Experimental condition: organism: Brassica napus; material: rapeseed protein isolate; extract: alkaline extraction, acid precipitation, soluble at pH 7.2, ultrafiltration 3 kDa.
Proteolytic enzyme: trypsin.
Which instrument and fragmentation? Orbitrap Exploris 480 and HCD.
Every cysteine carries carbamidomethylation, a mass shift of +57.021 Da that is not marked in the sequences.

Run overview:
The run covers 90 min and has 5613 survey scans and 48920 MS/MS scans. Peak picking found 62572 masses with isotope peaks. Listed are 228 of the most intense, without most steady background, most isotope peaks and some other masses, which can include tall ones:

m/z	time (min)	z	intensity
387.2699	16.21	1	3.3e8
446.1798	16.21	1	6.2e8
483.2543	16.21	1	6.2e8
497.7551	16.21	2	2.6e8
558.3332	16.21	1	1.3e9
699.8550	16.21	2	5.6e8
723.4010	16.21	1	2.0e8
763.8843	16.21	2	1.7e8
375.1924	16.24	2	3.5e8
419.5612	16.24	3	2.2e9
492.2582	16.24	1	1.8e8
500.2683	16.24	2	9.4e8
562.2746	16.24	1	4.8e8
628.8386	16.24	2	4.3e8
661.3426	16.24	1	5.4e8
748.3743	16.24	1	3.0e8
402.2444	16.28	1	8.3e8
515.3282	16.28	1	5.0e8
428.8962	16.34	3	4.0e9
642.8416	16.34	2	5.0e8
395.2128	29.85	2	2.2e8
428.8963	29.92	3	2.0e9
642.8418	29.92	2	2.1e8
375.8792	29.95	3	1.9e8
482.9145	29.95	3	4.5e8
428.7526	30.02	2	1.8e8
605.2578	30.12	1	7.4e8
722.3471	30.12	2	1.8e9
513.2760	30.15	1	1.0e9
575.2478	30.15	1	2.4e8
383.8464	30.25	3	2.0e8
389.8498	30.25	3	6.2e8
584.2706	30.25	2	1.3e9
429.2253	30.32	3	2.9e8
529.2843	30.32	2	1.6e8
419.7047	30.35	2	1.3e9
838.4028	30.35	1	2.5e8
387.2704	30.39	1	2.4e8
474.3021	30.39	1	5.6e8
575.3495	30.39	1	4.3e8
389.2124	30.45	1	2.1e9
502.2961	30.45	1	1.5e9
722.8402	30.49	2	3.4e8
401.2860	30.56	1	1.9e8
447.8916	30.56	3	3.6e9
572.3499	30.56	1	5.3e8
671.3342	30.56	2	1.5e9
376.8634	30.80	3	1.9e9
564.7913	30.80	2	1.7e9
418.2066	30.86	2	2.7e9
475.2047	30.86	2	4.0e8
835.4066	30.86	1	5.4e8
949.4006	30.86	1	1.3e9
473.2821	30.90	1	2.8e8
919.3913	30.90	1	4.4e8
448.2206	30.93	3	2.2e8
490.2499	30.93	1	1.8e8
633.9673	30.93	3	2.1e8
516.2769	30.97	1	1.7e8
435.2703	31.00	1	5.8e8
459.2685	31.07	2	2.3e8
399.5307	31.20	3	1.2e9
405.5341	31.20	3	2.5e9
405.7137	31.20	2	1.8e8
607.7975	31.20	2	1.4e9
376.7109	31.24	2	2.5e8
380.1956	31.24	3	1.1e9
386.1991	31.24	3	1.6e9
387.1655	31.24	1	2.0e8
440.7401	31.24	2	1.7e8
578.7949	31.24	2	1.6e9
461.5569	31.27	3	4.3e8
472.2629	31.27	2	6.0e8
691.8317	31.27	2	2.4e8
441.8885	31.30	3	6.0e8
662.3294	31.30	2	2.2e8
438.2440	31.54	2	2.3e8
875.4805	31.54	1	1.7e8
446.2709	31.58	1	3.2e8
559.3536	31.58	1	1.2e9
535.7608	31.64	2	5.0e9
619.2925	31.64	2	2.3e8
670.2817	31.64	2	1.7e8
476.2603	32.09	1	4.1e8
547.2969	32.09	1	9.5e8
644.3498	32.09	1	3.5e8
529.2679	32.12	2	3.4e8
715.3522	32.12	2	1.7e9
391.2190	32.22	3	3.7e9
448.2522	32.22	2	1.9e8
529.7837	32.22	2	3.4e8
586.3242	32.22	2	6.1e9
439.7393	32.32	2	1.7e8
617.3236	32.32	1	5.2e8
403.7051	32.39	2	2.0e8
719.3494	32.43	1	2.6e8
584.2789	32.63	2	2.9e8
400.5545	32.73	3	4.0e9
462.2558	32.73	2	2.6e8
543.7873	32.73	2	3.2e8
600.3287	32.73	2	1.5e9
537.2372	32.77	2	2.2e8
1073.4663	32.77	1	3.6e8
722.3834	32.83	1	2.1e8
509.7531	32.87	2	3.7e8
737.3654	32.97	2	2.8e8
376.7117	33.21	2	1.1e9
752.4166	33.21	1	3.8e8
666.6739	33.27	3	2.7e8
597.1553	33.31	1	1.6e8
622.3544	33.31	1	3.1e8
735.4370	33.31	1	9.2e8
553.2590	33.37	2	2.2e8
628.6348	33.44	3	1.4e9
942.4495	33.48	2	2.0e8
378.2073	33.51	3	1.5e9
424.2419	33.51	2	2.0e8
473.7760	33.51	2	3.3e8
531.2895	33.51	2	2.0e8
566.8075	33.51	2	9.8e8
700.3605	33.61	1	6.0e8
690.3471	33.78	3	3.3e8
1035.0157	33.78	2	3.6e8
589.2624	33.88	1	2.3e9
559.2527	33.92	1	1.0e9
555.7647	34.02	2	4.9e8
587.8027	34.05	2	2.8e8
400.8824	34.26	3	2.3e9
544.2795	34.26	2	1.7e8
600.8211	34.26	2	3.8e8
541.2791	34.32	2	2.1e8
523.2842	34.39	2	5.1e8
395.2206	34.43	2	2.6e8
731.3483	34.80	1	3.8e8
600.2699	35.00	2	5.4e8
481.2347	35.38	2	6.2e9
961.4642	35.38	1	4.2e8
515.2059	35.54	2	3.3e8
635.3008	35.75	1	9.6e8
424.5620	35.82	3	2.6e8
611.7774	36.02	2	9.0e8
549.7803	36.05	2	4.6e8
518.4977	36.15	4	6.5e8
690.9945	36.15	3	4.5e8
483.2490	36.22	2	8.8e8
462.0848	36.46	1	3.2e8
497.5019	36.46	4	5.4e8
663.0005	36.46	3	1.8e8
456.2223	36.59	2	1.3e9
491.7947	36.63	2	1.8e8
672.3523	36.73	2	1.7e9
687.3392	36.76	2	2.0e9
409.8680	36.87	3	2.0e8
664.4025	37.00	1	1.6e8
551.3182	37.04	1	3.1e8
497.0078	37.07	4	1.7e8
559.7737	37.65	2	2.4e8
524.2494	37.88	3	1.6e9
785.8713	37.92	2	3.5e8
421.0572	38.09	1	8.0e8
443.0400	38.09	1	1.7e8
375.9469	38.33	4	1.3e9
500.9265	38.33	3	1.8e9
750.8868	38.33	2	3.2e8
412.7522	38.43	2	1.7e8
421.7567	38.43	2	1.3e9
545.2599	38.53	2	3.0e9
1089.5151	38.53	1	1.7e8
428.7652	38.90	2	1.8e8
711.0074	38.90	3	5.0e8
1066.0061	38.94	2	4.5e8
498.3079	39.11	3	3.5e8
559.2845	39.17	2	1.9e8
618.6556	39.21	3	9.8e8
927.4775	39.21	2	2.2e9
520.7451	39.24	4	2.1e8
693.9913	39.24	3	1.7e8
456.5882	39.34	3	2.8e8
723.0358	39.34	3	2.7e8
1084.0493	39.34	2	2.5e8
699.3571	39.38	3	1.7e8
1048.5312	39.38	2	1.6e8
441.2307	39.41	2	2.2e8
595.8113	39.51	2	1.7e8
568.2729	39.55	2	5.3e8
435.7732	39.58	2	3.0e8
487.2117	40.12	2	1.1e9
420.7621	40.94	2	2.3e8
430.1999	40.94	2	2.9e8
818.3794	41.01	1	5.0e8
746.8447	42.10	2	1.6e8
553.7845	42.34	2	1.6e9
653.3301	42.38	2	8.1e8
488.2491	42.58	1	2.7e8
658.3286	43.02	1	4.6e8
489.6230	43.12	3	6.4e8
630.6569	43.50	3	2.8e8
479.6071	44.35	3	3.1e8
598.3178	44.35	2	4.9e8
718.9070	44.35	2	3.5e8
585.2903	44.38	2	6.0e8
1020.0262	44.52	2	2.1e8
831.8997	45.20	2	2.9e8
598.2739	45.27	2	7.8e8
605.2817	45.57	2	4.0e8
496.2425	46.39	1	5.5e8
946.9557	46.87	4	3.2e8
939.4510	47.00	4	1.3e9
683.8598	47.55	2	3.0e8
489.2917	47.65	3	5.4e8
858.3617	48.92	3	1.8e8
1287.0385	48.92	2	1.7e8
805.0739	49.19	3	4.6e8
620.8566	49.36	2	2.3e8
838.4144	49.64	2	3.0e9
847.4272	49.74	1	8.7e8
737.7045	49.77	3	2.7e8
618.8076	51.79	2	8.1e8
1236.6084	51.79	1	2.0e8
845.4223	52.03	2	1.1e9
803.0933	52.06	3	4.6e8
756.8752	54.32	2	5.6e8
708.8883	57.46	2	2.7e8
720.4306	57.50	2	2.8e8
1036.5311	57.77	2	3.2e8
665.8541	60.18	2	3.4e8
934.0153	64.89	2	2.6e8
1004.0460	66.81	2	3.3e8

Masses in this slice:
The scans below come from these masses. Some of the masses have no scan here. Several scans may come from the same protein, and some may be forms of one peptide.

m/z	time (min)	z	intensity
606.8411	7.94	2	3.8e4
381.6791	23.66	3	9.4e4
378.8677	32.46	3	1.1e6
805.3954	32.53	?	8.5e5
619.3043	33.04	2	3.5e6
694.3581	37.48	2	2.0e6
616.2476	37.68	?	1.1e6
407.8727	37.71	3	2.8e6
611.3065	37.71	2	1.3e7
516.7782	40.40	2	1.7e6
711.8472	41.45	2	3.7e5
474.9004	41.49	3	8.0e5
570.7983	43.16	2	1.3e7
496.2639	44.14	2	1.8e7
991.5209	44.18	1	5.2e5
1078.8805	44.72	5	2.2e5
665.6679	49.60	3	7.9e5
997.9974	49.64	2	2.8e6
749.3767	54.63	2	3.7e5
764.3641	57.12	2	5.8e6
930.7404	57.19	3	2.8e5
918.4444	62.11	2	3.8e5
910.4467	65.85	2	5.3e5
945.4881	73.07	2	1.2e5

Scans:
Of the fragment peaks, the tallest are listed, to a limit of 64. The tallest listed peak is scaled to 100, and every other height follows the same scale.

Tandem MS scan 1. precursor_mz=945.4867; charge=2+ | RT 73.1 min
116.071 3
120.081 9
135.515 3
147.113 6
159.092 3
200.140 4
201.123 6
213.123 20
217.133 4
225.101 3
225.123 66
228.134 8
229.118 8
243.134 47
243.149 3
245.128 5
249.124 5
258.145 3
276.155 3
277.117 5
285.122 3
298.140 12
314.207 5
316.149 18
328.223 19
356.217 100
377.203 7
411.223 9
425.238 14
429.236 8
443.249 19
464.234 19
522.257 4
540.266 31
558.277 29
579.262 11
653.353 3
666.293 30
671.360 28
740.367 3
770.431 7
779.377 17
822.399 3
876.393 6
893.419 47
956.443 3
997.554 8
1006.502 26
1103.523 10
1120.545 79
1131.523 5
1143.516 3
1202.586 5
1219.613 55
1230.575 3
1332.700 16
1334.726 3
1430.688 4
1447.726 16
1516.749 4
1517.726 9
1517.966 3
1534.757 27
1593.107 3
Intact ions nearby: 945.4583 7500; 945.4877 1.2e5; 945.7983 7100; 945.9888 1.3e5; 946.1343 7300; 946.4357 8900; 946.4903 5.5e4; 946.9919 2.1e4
Leading candidate: (+42.01)-SLLSDLVNLNLSDSTEK [firm]
Source protein: glutamine synthetase (DARMORV10_C05P48520.1, A0A816LE02)
Annotation:
ion	m/z
y1	147.11
y2	276.16
y3	377.20
y4	464.23
y5	579.26
y6	666.29
y7	779.38
y8	893.42
y9	1006.50
y10	1120.55
y11	1219.61
y12	1332.70
y13	1447.73
y14	1534.76
b2	243.13
b3	356.22
b4	443.25
b5	558.28
b6	671.36
b7	770.43
b9	997.55
y2-H2O	258.15
y8-NH3	876.39
y10-NH3	1103.52
y11-NH3	1202.59
y13-NH3	1430.69
y14-H2O	1516.75
y14-NH3	1517.73
b2-H2O	225.12
b4-H2O	425.24
b5-H2O	540.27
b6-H2O	653.35
a3	328.22
internal NL-CO	200.14
internal LS	201.12
internal NL	228.13
internal DL	229.12
internal LSD-H2O	298.14
internal LLS	314.21
internal LSD	316.15
internal LLSD	429.24

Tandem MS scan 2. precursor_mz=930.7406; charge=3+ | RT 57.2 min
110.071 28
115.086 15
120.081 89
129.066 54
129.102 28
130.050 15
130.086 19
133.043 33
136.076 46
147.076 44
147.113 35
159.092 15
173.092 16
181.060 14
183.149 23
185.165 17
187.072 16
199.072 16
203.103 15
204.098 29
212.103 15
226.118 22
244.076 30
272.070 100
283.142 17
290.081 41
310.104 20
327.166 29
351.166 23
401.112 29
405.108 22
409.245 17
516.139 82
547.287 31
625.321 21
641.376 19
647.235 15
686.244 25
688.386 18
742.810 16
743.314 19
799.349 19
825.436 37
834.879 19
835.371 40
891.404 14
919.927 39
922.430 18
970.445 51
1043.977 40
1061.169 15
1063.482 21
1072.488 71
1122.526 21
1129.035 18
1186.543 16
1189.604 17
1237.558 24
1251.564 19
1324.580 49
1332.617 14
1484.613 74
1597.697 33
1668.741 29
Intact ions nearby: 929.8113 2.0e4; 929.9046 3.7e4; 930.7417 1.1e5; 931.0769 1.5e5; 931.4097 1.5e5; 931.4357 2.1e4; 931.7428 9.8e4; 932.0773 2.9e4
Leading candidate: ECEDLGFTGLALCSDCHSLSEYVK [firm]
Source protein: Selenoprotein F (DARMORV10_A09P67320.1, A0A816PSD6)
Annotation:
ion	m/z
y1	147.11
y3	409.25
y5	625.32
y7	825.44
y9	1122.53
y10	1237.56
y11	1324.58
y12	1484.61
y12^2	742.81
y13	1597.70
y13^2	799.35
y14	1668.74
y14^2	834.88
y15^2	891.40
y16^2	919.93
y17^2	970.45
y18^2	1043.98
y19^2	1072.49
y20^2	1129.04
y21^2	1186.54
b2	290.08
b5	647.24
y1-H2O	129.10
y1-NH3	130.09
y19-H2O^2	1063.48
b2-H2O	272.07
b3-H2O	401.11
b4-H2O	516.14
b6-H2O	686.24
internal CED	405.11
H immonium	110.07
F immonium	120.08
C(cam) immonium	133.04
Y immonium	136.08
y12^2 iso1	743.31

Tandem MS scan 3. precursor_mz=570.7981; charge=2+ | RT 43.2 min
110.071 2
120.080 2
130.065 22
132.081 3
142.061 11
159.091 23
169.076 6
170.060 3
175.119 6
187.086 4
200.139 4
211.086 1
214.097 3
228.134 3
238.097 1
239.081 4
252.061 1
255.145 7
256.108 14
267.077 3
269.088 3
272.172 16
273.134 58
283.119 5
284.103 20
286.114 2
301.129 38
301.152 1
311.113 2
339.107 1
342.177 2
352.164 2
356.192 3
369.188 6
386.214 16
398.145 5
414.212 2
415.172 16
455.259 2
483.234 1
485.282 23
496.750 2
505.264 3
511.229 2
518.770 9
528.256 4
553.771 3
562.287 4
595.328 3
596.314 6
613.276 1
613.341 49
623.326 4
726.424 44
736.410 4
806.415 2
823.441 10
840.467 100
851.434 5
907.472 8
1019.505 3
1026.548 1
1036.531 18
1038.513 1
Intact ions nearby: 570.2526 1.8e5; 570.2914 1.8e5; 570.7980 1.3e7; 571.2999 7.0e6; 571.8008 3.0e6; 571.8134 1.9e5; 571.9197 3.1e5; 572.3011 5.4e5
Leading candidate: NWNIQVNPR [firm]
Source protein: hypothetical protein (DARMORV10_A03P41720.1, A0A816VQX0)
Annotation:
ion	m/z
y1	175.12
y2	272.17
y3	386.21
y4	485.28
y5	613.34
y6	726.42
y7	840.47
y8	1026.55
b2	301.13
b3	415.17
b4	528.26
y2-NH3	255.15
y3-NH3	369.19
y5-NH3	596.31
y7-NH3	823.44
y8-NH3^2	505.26
b2-H2O	283.12
b2-NH3	284.10
b3-NH3	398.15
b4-NH3	511.23
a2	273.13
prec-NH3^2	562.29
internal NI-CO	200.14
internal NI	228.13
internal QVN	342.18
internal NIQ	356.19
internal WNI	414.21
internal NIQV	455.26
W immonium	159.09

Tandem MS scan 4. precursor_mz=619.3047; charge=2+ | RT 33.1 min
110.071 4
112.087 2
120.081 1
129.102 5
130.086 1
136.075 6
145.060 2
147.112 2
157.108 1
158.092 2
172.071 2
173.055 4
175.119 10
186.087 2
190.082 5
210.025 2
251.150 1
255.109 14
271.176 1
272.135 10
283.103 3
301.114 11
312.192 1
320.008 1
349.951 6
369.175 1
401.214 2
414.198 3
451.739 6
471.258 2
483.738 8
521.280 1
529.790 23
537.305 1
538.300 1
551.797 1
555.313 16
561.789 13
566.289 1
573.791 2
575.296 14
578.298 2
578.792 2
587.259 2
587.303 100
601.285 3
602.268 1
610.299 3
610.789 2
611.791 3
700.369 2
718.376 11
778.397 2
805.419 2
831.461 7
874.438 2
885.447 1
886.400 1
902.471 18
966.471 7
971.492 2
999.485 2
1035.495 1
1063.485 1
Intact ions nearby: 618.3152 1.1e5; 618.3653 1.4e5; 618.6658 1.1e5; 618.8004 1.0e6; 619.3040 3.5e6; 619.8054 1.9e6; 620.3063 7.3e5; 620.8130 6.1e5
Leading candidate: DRPPM(+15.99)SYSLR [good]
Source protein: hypothetical protein (DARMORV10_A03P41720.1, A0A816VQX0)
Annotation:
ion	m/z
y1	175.12
y4	538.30
y8	966.47
y8^2	483.74
y9^2	561.79
b2	272.14
b9	1063.49
y1-H2O	157.11
y1-NH3	158.09
y2-NH3	271.18
y7-CH4SO	805.42
y8-CH4SO	902.47
y8-CH4SO^2	451.74
y9-CH4SO^2	529.79
b2-NH3	255.11
b8-CH4SO	886.40
b9-CH4SO	999.49
a9	1035.50
prec-CH4SO^2	587.30
prec-H2O^2	610.30
prec-NH3^2	610.79
R-NH3 immonium	112.09
Y immonium	136.08

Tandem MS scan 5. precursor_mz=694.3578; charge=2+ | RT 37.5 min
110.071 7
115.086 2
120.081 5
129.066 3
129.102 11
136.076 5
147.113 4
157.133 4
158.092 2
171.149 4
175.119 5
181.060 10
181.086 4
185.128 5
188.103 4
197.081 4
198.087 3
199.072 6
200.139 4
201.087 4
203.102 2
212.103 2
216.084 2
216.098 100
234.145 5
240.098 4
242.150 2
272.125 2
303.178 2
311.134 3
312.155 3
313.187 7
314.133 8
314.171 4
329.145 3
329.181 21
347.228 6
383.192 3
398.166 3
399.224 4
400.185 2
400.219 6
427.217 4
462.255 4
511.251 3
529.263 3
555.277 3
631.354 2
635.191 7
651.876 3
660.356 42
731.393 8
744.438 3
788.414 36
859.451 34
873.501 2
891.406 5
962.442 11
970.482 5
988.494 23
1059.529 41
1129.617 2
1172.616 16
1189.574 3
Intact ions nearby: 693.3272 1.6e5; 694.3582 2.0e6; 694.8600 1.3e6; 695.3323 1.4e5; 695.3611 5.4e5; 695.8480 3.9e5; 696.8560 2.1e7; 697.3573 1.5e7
Leading candidate: SQIAEAGAPTDISK [firm]
Source protein: BnaC05g00270D protein (BnaC05g00270D, A0A078FS95)
Annotation:
ion	m/z
y1	147.11
y2	234.15
y3	347.23
y4	462.26
y6	660.36
y7	731.39
y8	788.41
y9	859.45
y10	988.49
y11	1059.53
y12	1172.62
b2	216.10
b3	329.18
b4	400.22
b5	529.26
y1-H2O	129.10
y10-H2O	970.48
b2-H2O	198.09
b2-NH3	199.07
b3-NH3	312.16
b4-NH3	383.19
b5-H2O	511.25
a2	188.10
internal AG	129.07
internal IA-CO	157.13
internal IA	185.13
internal AE	201.09
internal QI	242.15
internal AEA	272.13
internal PTD	314.13
internal IAE	314.17
internal AEAG	329.15
internal PTDI	427.22
Probable co-eluting peptide: VVNIAAEEDQTAK, charge 2, m/z 694.36; its peaks: b3 313.19, y8 891.41, y9 962.44, y11 1189.57

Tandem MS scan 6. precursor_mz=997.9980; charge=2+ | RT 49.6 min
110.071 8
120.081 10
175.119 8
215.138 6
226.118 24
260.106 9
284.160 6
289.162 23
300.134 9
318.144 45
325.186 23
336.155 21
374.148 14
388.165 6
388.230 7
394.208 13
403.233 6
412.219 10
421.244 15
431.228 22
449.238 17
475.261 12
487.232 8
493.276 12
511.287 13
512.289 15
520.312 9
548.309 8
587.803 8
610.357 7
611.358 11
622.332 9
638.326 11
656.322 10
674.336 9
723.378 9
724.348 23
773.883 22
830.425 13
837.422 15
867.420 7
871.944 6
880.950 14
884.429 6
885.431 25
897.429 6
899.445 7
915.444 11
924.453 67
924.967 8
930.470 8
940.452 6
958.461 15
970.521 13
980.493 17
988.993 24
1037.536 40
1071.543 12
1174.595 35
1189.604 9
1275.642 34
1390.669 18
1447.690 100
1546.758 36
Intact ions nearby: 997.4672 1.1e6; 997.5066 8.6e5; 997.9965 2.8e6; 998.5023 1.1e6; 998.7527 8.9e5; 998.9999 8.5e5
Leading candidate: FSTLVGDTHLSNTFSVGGR [firm]
Source protein: hypothetical protein (DARMORV10_A03P41720.1, A0A816VQX0)
Annotation:
ion	m/z
y1	175.12
y3	289.16
y4	388.23
y5	475.26
y6	622.33
y7	723.38
y8	837.42
y9	924.45
y10	1037.54
y11	1174.60
y11^2	587.80
y12	1275.64
y12^2	638.33
y13	1390.67
y14	1447.69
y14^2	724.35
y15	1546.76
y15^2	773.88
y16^2	830.43
y17^2	880.95
b3	336.16
b4	449.24
b5	548.31
b9	958.46
b10	1071.54
y17-H2O^2	871.94
b3-H2O	318.14
b4-H2O	431.23
b9-H2O	940.45
a4	421.24
a5	520.31
a9	930.47
prec-H2O^2	988.99
internal TL	215.14
H immonium	110.07
F immonium	120.08

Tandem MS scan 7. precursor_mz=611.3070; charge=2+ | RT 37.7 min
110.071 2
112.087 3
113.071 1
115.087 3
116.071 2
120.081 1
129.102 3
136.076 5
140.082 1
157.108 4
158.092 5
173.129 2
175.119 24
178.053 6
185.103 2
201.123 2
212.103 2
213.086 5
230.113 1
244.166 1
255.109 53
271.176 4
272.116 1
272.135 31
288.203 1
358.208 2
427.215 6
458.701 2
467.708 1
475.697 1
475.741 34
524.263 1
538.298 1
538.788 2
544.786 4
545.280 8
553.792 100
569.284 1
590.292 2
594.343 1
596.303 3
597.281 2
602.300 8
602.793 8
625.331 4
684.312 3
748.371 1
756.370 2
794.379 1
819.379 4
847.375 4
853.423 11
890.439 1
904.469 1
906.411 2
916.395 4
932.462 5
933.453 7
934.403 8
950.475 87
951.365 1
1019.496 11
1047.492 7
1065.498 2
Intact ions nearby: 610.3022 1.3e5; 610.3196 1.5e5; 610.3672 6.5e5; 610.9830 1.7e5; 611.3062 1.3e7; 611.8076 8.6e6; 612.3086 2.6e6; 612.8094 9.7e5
Relative to scan 4, the neutral mass is about 16.00 Da lighter. Recurring here: scan 4's b2, y1 and y4. Shifted by that mass, divided by the ion's charge: that scan's b9 to 1047.49, y8 to 950.48, y8^2 to 475.74, y9^2 to 553.79.
Leading candidate: DRPPMSYSLR [firm]
Source protein: hypothetical protein (DARMORV10_A03P41720.1, A0A816VQX0)
Annotation:
ion	m/z
y1	175.12
y2	288.20
y4	538.30
y5	625.33
y6	756.37
y7	853.42
y7^2	427.22
y8	950.48
y8^2	475.74
y9^2	553.79
b2	272.14
b5	597.28
b6	684.31
b7	847.38
b8	934.40
b8^2	467.71
b9	1047.49
y1-H2O	157.11
y1-NH3	158.09
y2-NH3	271.18
y3-NH3	358.21
y8-H2O	932.46
y8-NH3	933.45
y9-H2O^2	544.79
y9-NH3^2	545.28
b2-NH3	255.11
b8-H2O	916.40
b8-H2O^2	458.70
a5	569.28
a7	819.38
a8	906.41
a9	1019.50
prec-H2O^2	602.30
prec-NH3^2	602.79
internal SL-CO	173.13
internal SL	201.12
R-NH3 immonium	112.09
Y immonium	136.08

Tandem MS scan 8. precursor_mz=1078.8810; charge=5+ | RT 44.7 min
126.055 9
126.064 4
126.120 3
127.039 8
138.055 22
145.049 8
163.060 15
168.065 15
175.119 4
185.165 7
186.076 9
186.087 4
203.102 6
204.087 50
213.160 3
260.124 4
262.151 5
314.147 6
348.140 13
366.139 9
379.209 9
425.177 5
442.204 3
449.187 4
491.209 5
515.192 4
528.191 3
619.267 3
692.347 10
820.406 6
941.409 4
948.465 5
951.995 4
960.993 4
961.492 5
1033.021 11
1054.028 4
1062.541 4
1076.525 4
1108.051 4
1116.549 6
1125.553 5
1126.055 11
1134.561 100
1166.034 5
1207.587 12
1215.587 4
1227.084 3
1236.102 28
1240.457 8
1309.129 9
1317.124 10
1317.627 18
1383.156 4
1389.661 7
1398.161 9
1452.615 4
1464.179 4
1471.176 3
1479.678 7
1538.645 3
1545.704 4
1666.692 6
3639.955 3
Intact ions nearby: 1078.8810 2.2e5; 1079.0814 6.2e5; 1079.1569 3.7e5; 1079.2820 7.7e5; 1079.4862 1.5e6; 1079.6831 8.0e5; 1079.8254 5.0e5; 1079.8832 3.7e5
Leading candidate: unknown

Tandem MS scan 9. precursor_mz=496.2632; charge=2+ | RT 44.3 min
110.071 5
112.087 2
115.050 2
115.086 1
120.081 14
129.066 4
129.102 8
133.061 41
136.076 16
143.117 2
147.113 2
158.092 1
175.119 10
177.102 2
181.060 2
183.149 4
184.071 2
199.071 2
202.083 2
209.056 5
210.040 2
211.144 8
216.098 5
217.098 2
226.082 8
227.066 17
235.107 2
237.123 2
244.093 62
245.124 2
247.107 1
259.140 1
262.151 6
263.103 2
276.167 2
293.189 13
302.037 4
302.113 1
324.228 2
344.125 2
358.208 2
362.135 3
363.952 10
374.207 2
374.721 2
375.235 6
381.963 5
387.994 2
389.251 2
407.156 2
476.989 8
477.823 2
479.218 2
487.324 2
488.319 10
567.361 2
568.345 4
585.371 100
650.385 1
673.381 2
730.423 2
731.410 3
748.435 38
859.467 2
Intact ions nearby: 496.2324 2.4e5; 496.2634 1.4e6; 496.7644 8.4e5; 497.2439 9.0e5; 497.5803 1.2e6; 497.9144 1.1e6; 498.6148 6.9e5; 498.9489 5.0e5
Leading candidate: DQYPLISR [good]
Annotation:
ion	m/z
y1	175.12
y2	262.15
y3	375.24
y4	488.32
y5	585.37
y5^2	293.19
y6	748.44
y6^2	374.72
b2	244.09
b3	407.16
y1-NH3	158.09
y2-NH3	245.12
y3-NH3	358.21
y5-H2O	567.36
y5-NH3	568.35
y6-H2O	730.42
y6-NH3	731.41
y7-NH3	859.47
b2-H2O	226.08
b2-NH3	227.07
a2	216.10
internal PL-CO	183.15
internal PL	211.14
internal PLI	324.23
internal YPL	374.21
R-NH3 immonium	112.09
Y immonium	136.08

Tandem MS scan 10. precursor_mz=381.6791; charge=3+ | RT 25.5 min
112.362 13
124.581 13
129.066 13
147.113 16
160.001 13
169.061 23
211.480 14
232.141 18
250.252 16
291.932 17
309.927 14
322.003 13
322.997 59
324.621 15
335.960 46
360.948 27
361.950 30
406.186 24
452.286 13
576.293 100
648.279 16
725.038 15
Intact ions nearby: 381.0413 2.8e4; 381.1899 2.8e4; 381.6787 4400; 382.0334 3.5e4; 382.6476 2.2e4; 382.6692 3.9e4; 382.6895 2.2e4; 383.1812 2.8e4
Leading candidate: no peptide assigned

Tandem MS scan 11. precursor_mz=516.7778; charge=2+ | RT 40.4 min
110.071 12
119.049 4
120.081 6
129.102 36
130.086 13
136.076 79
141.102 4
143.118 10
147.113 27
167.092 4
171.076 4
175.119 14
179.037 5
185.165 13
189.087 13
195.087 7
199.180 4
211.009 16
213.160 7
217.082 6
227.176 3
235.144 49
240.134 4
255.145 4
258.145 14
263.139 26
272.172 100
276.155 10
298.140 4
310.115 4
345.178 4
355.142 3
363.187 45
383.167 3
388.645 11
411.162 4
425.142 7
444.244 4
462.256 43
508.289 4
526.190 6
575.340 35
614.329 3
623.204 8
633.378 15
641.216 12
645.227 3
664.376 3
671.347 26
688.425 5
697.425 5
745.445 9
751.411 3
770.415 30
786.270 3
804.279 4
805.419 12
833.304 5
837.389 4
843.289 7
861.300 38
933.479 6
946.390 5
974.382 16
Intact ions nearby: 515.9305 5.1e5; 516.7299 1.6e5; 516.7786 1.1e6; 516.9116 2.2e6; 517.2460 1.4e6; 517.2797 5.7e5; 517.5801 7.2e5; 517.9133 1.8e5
Leading candidate: VYVGNLDPR [firm]
Source protein: Uncharacterized protein (HID58_082920, A0ABQ7YDA2)
Annotation:
ion	m/z
y1	175.12
y2	272.17
y5	614.33
y6	671.35
y7	770.42
y8	933.48
b2	263.14
y2-NH3	255.15
a2	235.14
Y immonium	136.08
Probable co-eluting peptide: SEGHDDYGLLVSEK, charge 3, m/z 516.91; its peaks: y1 147.11, b2 217.08, y2 276.16, y3 363.19, b4 411.16, y4 462.26, b5 526.19, y5 575.34, b6 641.22, y6 688.43, y7 745.45, b7 804.28, b8 861.30, b9 974.38

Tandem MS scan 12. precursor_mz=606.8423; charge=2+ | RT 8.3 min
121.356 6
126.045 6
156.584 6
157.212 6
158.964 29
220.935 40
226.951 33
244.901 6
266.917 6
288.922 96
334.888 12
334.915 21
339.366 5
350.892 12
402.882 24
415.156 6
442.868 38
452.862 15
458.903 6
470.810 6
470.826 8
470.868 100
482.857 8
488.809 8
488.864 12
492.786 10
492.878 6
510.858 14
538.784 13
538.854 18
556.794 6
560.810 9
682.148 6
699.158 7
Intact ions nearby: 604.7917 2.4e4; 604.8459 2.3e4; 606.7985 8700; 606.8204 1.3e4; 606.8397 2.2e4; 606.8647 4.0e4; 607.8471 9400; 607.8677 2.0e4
Leading candidate: none found

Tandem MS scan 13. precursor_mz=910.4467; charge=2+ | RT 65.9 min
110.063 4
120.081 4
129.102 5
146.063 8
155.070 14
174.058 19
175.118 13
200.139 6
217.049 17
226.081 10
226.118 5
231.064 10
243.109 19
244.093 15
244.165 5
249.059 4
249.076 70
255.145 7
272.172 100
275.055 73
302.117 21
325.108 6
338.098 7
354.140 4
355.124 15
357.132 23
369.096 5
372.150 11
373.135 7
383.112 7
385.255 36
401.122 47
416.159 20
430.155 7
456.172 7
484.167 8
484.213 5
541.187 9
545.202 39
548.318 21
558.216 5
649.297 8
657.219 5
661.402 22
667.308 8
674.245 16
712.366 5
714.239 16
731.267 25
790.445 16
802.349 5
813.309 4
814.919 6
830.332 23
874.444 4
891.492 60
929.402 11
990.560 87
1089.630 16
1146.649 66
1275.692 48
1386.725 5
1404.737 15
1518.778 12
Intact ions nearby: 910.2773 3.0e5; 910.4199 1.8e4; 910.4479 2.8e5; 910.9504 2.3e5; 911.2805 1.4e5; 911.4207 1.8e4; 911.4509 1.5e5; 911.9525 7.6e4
Leading candidate: (+42.01)-MQNEEGVVTELYIPR [firm]
Source protein: RNA polymerase sigma factor (HID58_014338, A0ABQ8DJG3)
Annotation:
ion	m/z
y1	175.12
y2	272.17
y3	385.26
y4	548.32
y5	661.40
y6	790.45
y7	891.49
y8	990.56
y9	1089.63
y10	1146.65
y11	1275.69
y12	1404.74
y13	1518.78
b1	174.06
b2	302.12
b3	416.16
b4	545.20
b5	674.25
b6	731.27
b7	830.33
b8	929.40
y2-NH3	255.15
y12-H2O	1386.73
y14-H2O^2	814.92
b5-NH3	657.22
b6-NH3	714.24
b7-NH3	813.31
a1	146.06
internal NE-H2O	226.08
internal QN	243.11
internal NE	244.09
internal QNE-H2O	354.14
internal NEE-H2O	355.12
internal QNE	372.15
internal NEE	373.14
internal NEEG	430.16

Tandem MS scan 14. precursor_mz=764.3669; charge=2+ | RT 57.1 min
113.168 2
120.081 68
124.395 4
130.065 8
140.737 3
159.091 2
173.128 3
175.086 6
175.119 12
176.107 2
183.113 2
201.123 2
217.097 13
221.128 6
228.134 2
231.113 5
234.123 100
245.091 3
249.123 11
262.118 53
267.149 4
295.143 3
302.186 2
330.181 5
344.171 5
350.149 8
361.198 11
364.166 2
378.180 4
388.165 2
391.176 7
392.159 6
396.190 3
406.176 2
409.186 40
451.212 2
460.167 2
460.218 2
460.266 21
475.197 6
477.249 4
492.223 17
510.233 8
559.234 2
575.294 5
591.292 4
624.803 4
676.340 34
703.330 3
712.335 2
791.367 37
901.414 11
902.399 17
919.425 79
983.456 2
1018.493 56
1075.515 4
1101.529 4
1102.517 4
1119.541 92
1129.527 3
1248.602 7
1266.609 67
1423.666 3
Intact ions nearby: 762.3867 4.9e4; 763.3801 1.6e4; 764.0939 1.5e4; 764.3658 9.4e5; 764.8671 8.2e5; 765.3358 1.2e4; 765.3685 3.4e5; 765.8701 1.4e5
Leading candidate: NFFTVQDTDVWR [firm]
Source protein: hypothetical protein (DARMORV10_A03P41720.1, A0A816VQX0)
Annotation:
ion	m/z
y1	175.12
y2	361.20
y3	460.27
y4	575.29
y5	676.34
y6	791.37
y6^2	396.19
y7	919.43
y7^2	460.22
y8	1018.49
y9	1119.54
y10	1266.61
b2	262.12
b3	409.19
b4	510.23
y2-NH3	344.17
y7-H2O	901.41
y7-NH3	902.40
y7-H2O^2	451.21
y9-H2O	1101.53
y9-NH3	1102.52
y10-H2O	1248.60
y10-H2O^2	624.80
b2-NH3	245.09
b3-H2O	391.18
b3-NH3	392.16
b4-H2O	492.22
b5-H2O	591.29
a2	234.12
internal TV-CO	173.13
internal TV-H2O	183.11
internal TV	201.12
internal FT-CO	221.13
internal VQ	228.13
internal FT-H2O	231.11
internal FT	249.12
internal FF-CO	267.15
internal FF	295.14
internal QDTD	460.17
F immonium	120.08
W immonium	159.09

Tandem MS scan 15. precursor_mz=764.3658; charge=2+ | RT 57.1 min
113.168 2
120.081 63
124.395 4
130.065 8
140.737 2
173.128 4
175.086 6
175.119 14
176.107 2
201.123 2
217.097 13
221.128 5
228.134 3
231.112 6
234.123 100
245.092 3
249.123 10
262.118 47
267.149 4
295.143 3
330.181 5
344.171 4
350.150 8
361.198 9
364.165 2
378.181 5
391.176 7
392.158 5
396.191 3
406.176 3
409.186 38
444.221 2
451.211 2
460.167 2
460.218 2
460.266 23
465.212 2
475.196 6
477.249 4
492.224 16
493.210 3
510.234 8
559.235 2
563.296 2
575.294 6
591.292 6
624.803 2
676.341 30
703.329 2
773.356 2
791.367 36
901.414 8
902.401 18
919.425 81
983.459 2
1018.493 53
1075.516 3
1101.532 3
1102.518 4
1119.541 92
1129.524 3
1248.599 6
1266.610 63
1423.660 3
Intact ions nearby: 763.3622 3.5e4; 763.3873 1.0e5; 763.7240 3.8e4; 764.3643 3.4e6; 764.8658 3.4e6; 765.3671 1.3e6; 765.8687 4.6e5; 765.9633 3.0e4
Same precursor as scan 14 and at about the same time. Recurring here: that scan's y5, y6, y6^2, y7, y7^2, y8, y9 and y10.
Leading candidate: NFFTVQDTDVWR [firm]
Source protein: hypothetical protein (DARMORV10_A03P41720.1, A0A816VQX0)
Annotation:
ion	m/z
y1	175.12
y2	361.20
y3	460.27
y4	575.29
y5	676.34
y6	791.37
y6^2	396.19
y7	919.43
y7^2	460.22
y8	1018.49
y9	1119.54
y10	1266.61
b2	262.12
b3	409.19
b4	510.23
y2-NH3	344.17
y6-H2O	773.36
y7-H2O	901.41
y7-NH3	902.40
y7-H2O^2	451.21
y9-H2O	1101.53
y9-NH3	1102.52
y10-H2O	1248.60
y10-H2O^2	624.80
b2-NH3	245.09
b3-H2O	391.18
b3-NH3	392.16
b4-H2O	492.22
b4-NH3	493.21
b5-H2O	591.29
a2	234.12
internal TV-CO	173.13
internal TV	201.12
internal FT-CO	221.13
internal VQ	228.13
internal FT-H2O	231.11
internal FT	249.12
internal FF-CO	267.15
internal FF	295.14
internal QDTD	460.17
F immonium	120.08

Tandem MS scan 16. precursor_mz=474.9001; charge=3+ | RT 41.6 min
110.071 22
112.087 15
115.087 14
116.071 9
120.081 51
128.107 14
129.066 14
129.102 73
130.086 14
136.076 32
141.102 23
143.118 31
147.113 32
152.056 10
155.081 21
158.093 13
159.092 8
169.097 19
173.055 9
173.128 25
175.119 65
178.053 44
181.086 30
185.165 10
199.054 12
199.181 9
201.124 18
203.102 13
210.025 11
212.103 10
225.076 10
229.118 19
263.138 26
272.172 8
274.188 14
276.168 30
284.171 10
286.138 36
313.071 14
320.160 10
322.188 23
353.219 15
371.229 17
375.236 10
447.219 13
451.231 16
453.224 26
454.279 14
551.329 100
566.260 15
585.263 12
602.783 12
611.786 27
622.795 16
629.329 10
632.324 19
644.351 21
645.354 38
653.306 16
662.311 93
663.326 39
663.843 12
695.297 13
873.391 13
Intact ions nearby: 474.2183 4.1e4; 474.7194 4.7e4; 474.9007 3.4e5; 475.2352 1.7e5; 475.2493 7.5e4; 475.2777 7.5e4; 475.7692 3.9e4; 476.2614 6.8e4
Leading candidate: VTERELEDEFR [good]
Source protein: Uncharacterized protein (HID58_082920, A0ABQ7YDA2)
Annotation:
ion	m/z
y1	175.12
y2	322.19
y3	451.23
y4	566.26
y5	695.30
y9^2	611.79
y10^2	662.31
b2	201.12
y1-NH3	158.09
y9-H2O^2	602.78
y10-H2O^2	653.31
a2	173.13
R-NH3 immonium	112.09
F immonium	120.08

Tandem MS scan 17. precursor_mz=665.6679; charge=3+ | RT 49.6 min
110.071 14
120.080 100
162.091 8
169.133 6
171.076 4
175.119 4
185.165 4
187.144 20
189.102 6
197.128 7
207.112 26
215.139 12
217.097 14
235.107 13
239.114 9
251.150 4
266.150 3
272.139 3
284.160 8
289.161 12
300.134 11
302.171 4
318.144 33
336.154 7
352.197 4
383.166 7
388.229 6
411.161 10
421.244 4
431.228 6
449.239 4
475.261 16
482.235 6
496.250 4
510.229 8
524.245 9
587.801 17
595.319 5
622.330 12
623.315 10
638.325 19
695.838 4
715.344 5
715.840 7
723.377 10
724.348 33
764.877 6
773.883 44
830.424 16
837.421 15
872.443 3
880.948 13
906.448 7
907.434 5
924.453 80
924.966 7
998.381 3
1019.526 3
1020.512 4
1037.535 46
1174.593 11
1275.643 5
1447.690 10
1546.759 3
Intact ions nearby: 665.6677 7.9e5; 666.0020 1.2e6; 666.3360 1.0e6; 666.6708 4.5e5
Same neutral mass as scan 6, at another charge and at about the same time. Shared peaks include that scan's y12, y12^2, y14, y14^2, y15, y15^2, y16^2 and y17^2.
Leading candidate: FSTLVGDTHLSNTFSVGGR [firm]
Source protein: hypothetical protein (DARMORV10_A03P41720.1, A0A816VQX0)
Annotation:
ion	m/z
y1	175.12
y3	289.16
y4	388.23
y5	475.26
y6	622.33
y7	723.38
y8	837.42
y9	924.45
y10	1037.54
y11	1174.59
y11^2	587.80
y12	1275.64
y12^2	638.33
y13^2	695.84
y14	1447.69
y14^2	724.35
y15	1546.76
y15^2	773.88
y16^2	830.42
y17^2	880.95
b2	235.11
b3	336.15
b4	449.24
y9-H2O	906.45
y10-H2O	1019.53
y10-NH3	1020.51
y14-H2O^2	715.34
y14-NH3^2	715.84
y15-H2O^2	764.88
y17-NH3^2	872.44
b2-H2O	217.10
b3-H2O	318.14
b4-H2O	431.23
a2	207.11
a4	421.24
internal TL-CO	187.14
internal TL-H2O	197.13
internal TL	215.14
internal TH	239.11
internal HL	251.15
internal STL-H2O	284.16
internal STL	302.17
internal THL	352.20
internal GDTH	411.16
H immonium	110.07
F immonium	120.08

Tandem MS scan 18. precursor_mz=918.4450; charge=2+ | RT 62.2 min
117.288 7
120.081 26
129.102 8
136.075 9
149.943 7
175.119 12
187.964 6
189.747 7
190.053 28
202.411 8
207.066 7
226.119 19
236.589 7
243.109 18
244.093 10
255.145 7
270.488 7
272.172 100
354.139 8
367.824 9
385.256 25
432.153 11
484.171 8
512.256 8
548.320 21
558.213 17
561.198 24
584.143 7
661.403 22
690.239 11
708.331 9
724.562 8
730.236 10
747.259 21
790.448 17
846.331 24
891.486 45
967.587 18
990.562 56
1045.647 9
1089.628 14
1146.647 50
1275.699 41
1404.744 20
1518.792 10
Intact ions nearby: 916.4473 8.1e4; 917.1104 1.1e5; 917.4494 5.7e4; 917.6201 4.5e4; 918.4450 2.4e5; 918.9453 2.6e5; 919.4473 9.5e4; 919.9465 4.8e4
Against scan 13, the neutral mass is about 16.00 Da heavier. Shared peaks include scan 13's y6, y7, y8, y9, y10, y11, y12 and y13. Shifted by that mass: that scan's b1 to 190.05, b3 to 432.15, b4 to 561.20, b5 to 690.24, b6 to 747.26.
Leading candidate: (+42.01)-M(+15.99)QNEEGVVTELYIPR [firm]
Source protein: RNA polymerase sigma factor (HID58_014338, A0ABQ8DJG3)
Annotation:
ion	m/z
y1	175.12
y2	272.17
y3	385.26
y4	548.32
y5	661.40
y6	790.45
y7	891.49
y8	990.56
y9	1089.63
y10	1146.65
y11	1275.70
y12	1404.74
y13	1518.79
b1	190.05
b3	432.15
b4	561.20
b5	690.24
b6	747.26
b7	846.33
y2-NH3	255.15
b6-NH3	730.24
internal QN	243.11
internal NE	244.09
Y immonium	136.08

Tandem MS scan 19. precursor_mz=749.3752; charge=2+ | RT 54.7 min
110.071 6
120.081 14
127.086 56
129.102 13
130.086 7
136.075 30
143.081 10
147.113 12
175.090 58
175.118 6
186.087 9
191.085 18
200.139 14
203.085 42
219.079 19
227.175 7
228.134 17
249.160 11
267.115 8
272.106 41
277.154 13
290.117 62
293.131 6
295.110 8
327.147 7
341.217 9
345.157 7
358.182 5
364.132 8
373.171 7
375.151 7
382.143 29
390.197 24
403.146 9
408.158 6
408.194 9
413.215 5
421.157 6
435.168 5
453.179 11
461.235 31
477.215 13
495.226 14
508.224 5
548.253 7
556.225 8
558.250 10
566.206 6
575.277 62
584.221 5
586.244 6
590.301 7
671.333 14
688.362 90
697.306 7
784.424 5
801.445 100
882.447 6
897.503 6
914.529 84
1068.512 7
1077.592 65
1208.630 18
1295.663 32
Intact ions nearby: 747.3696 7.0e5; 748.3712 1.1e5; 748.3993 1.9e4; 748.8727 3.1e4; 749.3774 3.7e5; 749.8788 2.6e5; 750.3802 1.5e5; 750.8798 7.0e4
Leading candidate: AMSMYLILNANEK [firm]
Source protein: hypothetical protein (DARMORV10_A03P41720.1, A0A816VQX0)
Annotation:
ion	m/z
y1	147.11
y3	390.20
y4	461.24
y5	575.28
y6	688.36
y7	801.45
y8	914.53
y9	1077.59
y10	1208.63
y11	1295.66
b2	203.09
b3	290.12
b4	421.16
b5	584.22
b6	697.31
y1-H2O	129.10
y1-NH3	130.09
y3-NH3	373.17
y5-NH3	558.25
y6-NH3	671.33
y7-NH3	784.42
y8-NH3	897.50
b3-H2O	272.11
b4-H2O	403.15
b5-H2O	566.21
a2	175.09
a5	556.23
internal NA	186.09
internal MS-CO	191.09
internal LN-CO	200.14
internal MS	219.08
internal LI	227.18
internal LN	228.13
internal YL-CO	249.16
internal MY-CO	267.12
internal YL	277.15
internal MY	295.11
internal ILN	341.22
internal SMY-H2O	364.13
internal SMY	382.14
internal MYL	408.19
internal LNAN	413.22
internal SMYL	495.23
Y immonium	136.08

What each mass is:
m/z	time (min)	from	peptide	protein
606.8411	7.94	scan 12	unlabelled	-
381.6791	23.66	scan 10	unlabelled	-
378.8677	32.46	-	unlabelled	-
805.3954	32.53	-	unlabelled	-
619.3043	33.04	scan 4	DRPPM(+15.99)SYSLR	hypothetical protein (A0A816VQX0)
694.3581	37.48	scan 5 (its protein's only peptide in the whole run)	SQIAEAGAPTDISK	BnaC05g00270D protein (A0A078FS95) (rests on one peptide)
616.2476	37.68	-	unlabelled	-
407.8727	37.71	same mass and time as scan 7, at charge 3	DRPPMSYSLR	hypothetical protein (A0A816VQX0)
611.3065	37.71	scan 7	DRPPMSYSLR	hypothetical protein (A0A816VQX0)
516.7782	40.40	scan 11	VYVGNLDPR	Uncharacterized protein (A0ABQ7YDA2)
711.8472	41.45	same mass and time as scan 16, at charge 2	VTERELEDEFR	Uncharacterized protein (A0ABQ7YDA2)
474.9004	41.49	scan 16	VTERELEDEFR	Uncharacterized protein (A0ABQ7YDA2)
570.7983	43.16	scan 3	NWNIQVNPR	hypothetical protein (A0A816VQX0)
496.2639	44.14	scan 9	DQYPLISR	-
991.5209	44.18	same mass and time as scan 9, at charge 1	DQYPLISR	-
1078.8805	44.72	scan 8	unlabelled	-
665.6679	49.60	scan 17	FSTLVGDTHLSNTFSVGGR	hypothetical protein (A0A816VQX0)
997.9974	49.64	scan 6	FSTLVGDTHLSNTFSVGGR	hypothetical protein (A0A816VQX0)
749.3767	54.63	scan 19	AMSMYLILNANEK	hypothetical protein (A0A816VQX0)
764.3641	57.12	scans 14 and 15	NFFTVQDTDVWR	hypothetical protein (A0A816VQX0)
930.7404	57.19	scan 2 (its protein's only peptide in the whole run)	ECEDLGFTGLALCSDCHSLSEYVK	Selenoprotein F (A0A816PSD6) (rests on one peptide)
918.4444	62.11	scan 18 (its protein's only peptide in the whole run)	(+42.01)-M(+15.99)QNEEGVVTELYIPR	RNA polymerase sigma factor (A0ABQ8DJG3) (rests on one peptide)
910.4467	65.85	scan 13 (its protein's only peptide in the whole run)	(+42.01)-MQNEEGVVTELYIPR	RNA polymerase sigma factor (A0ABQ8DJG3) (rests on one peptide)
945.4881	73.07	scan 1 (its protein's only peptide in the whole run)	(+42.01)-SLLSDLVNLNLSDSTEK	glutamine synthetase (A0A816LE02) (rests on one peptide)

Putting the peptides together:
- Scans 3, 4, 6, 7, 14, 15, 17 and 19: 5 peptides of hypothetical protein (DARMORV10_A03P41720.1, A0A816VQX0). These scans cover residues 83-92, 171-182, 251-278 and 287-299 of its 383 residues.
- Scans 11 and 16: 2 peptides of Uncharacterized protein (HID58_082920, A0ABQ7YDA2). These scans cover residues 719-738 of its 912 residues.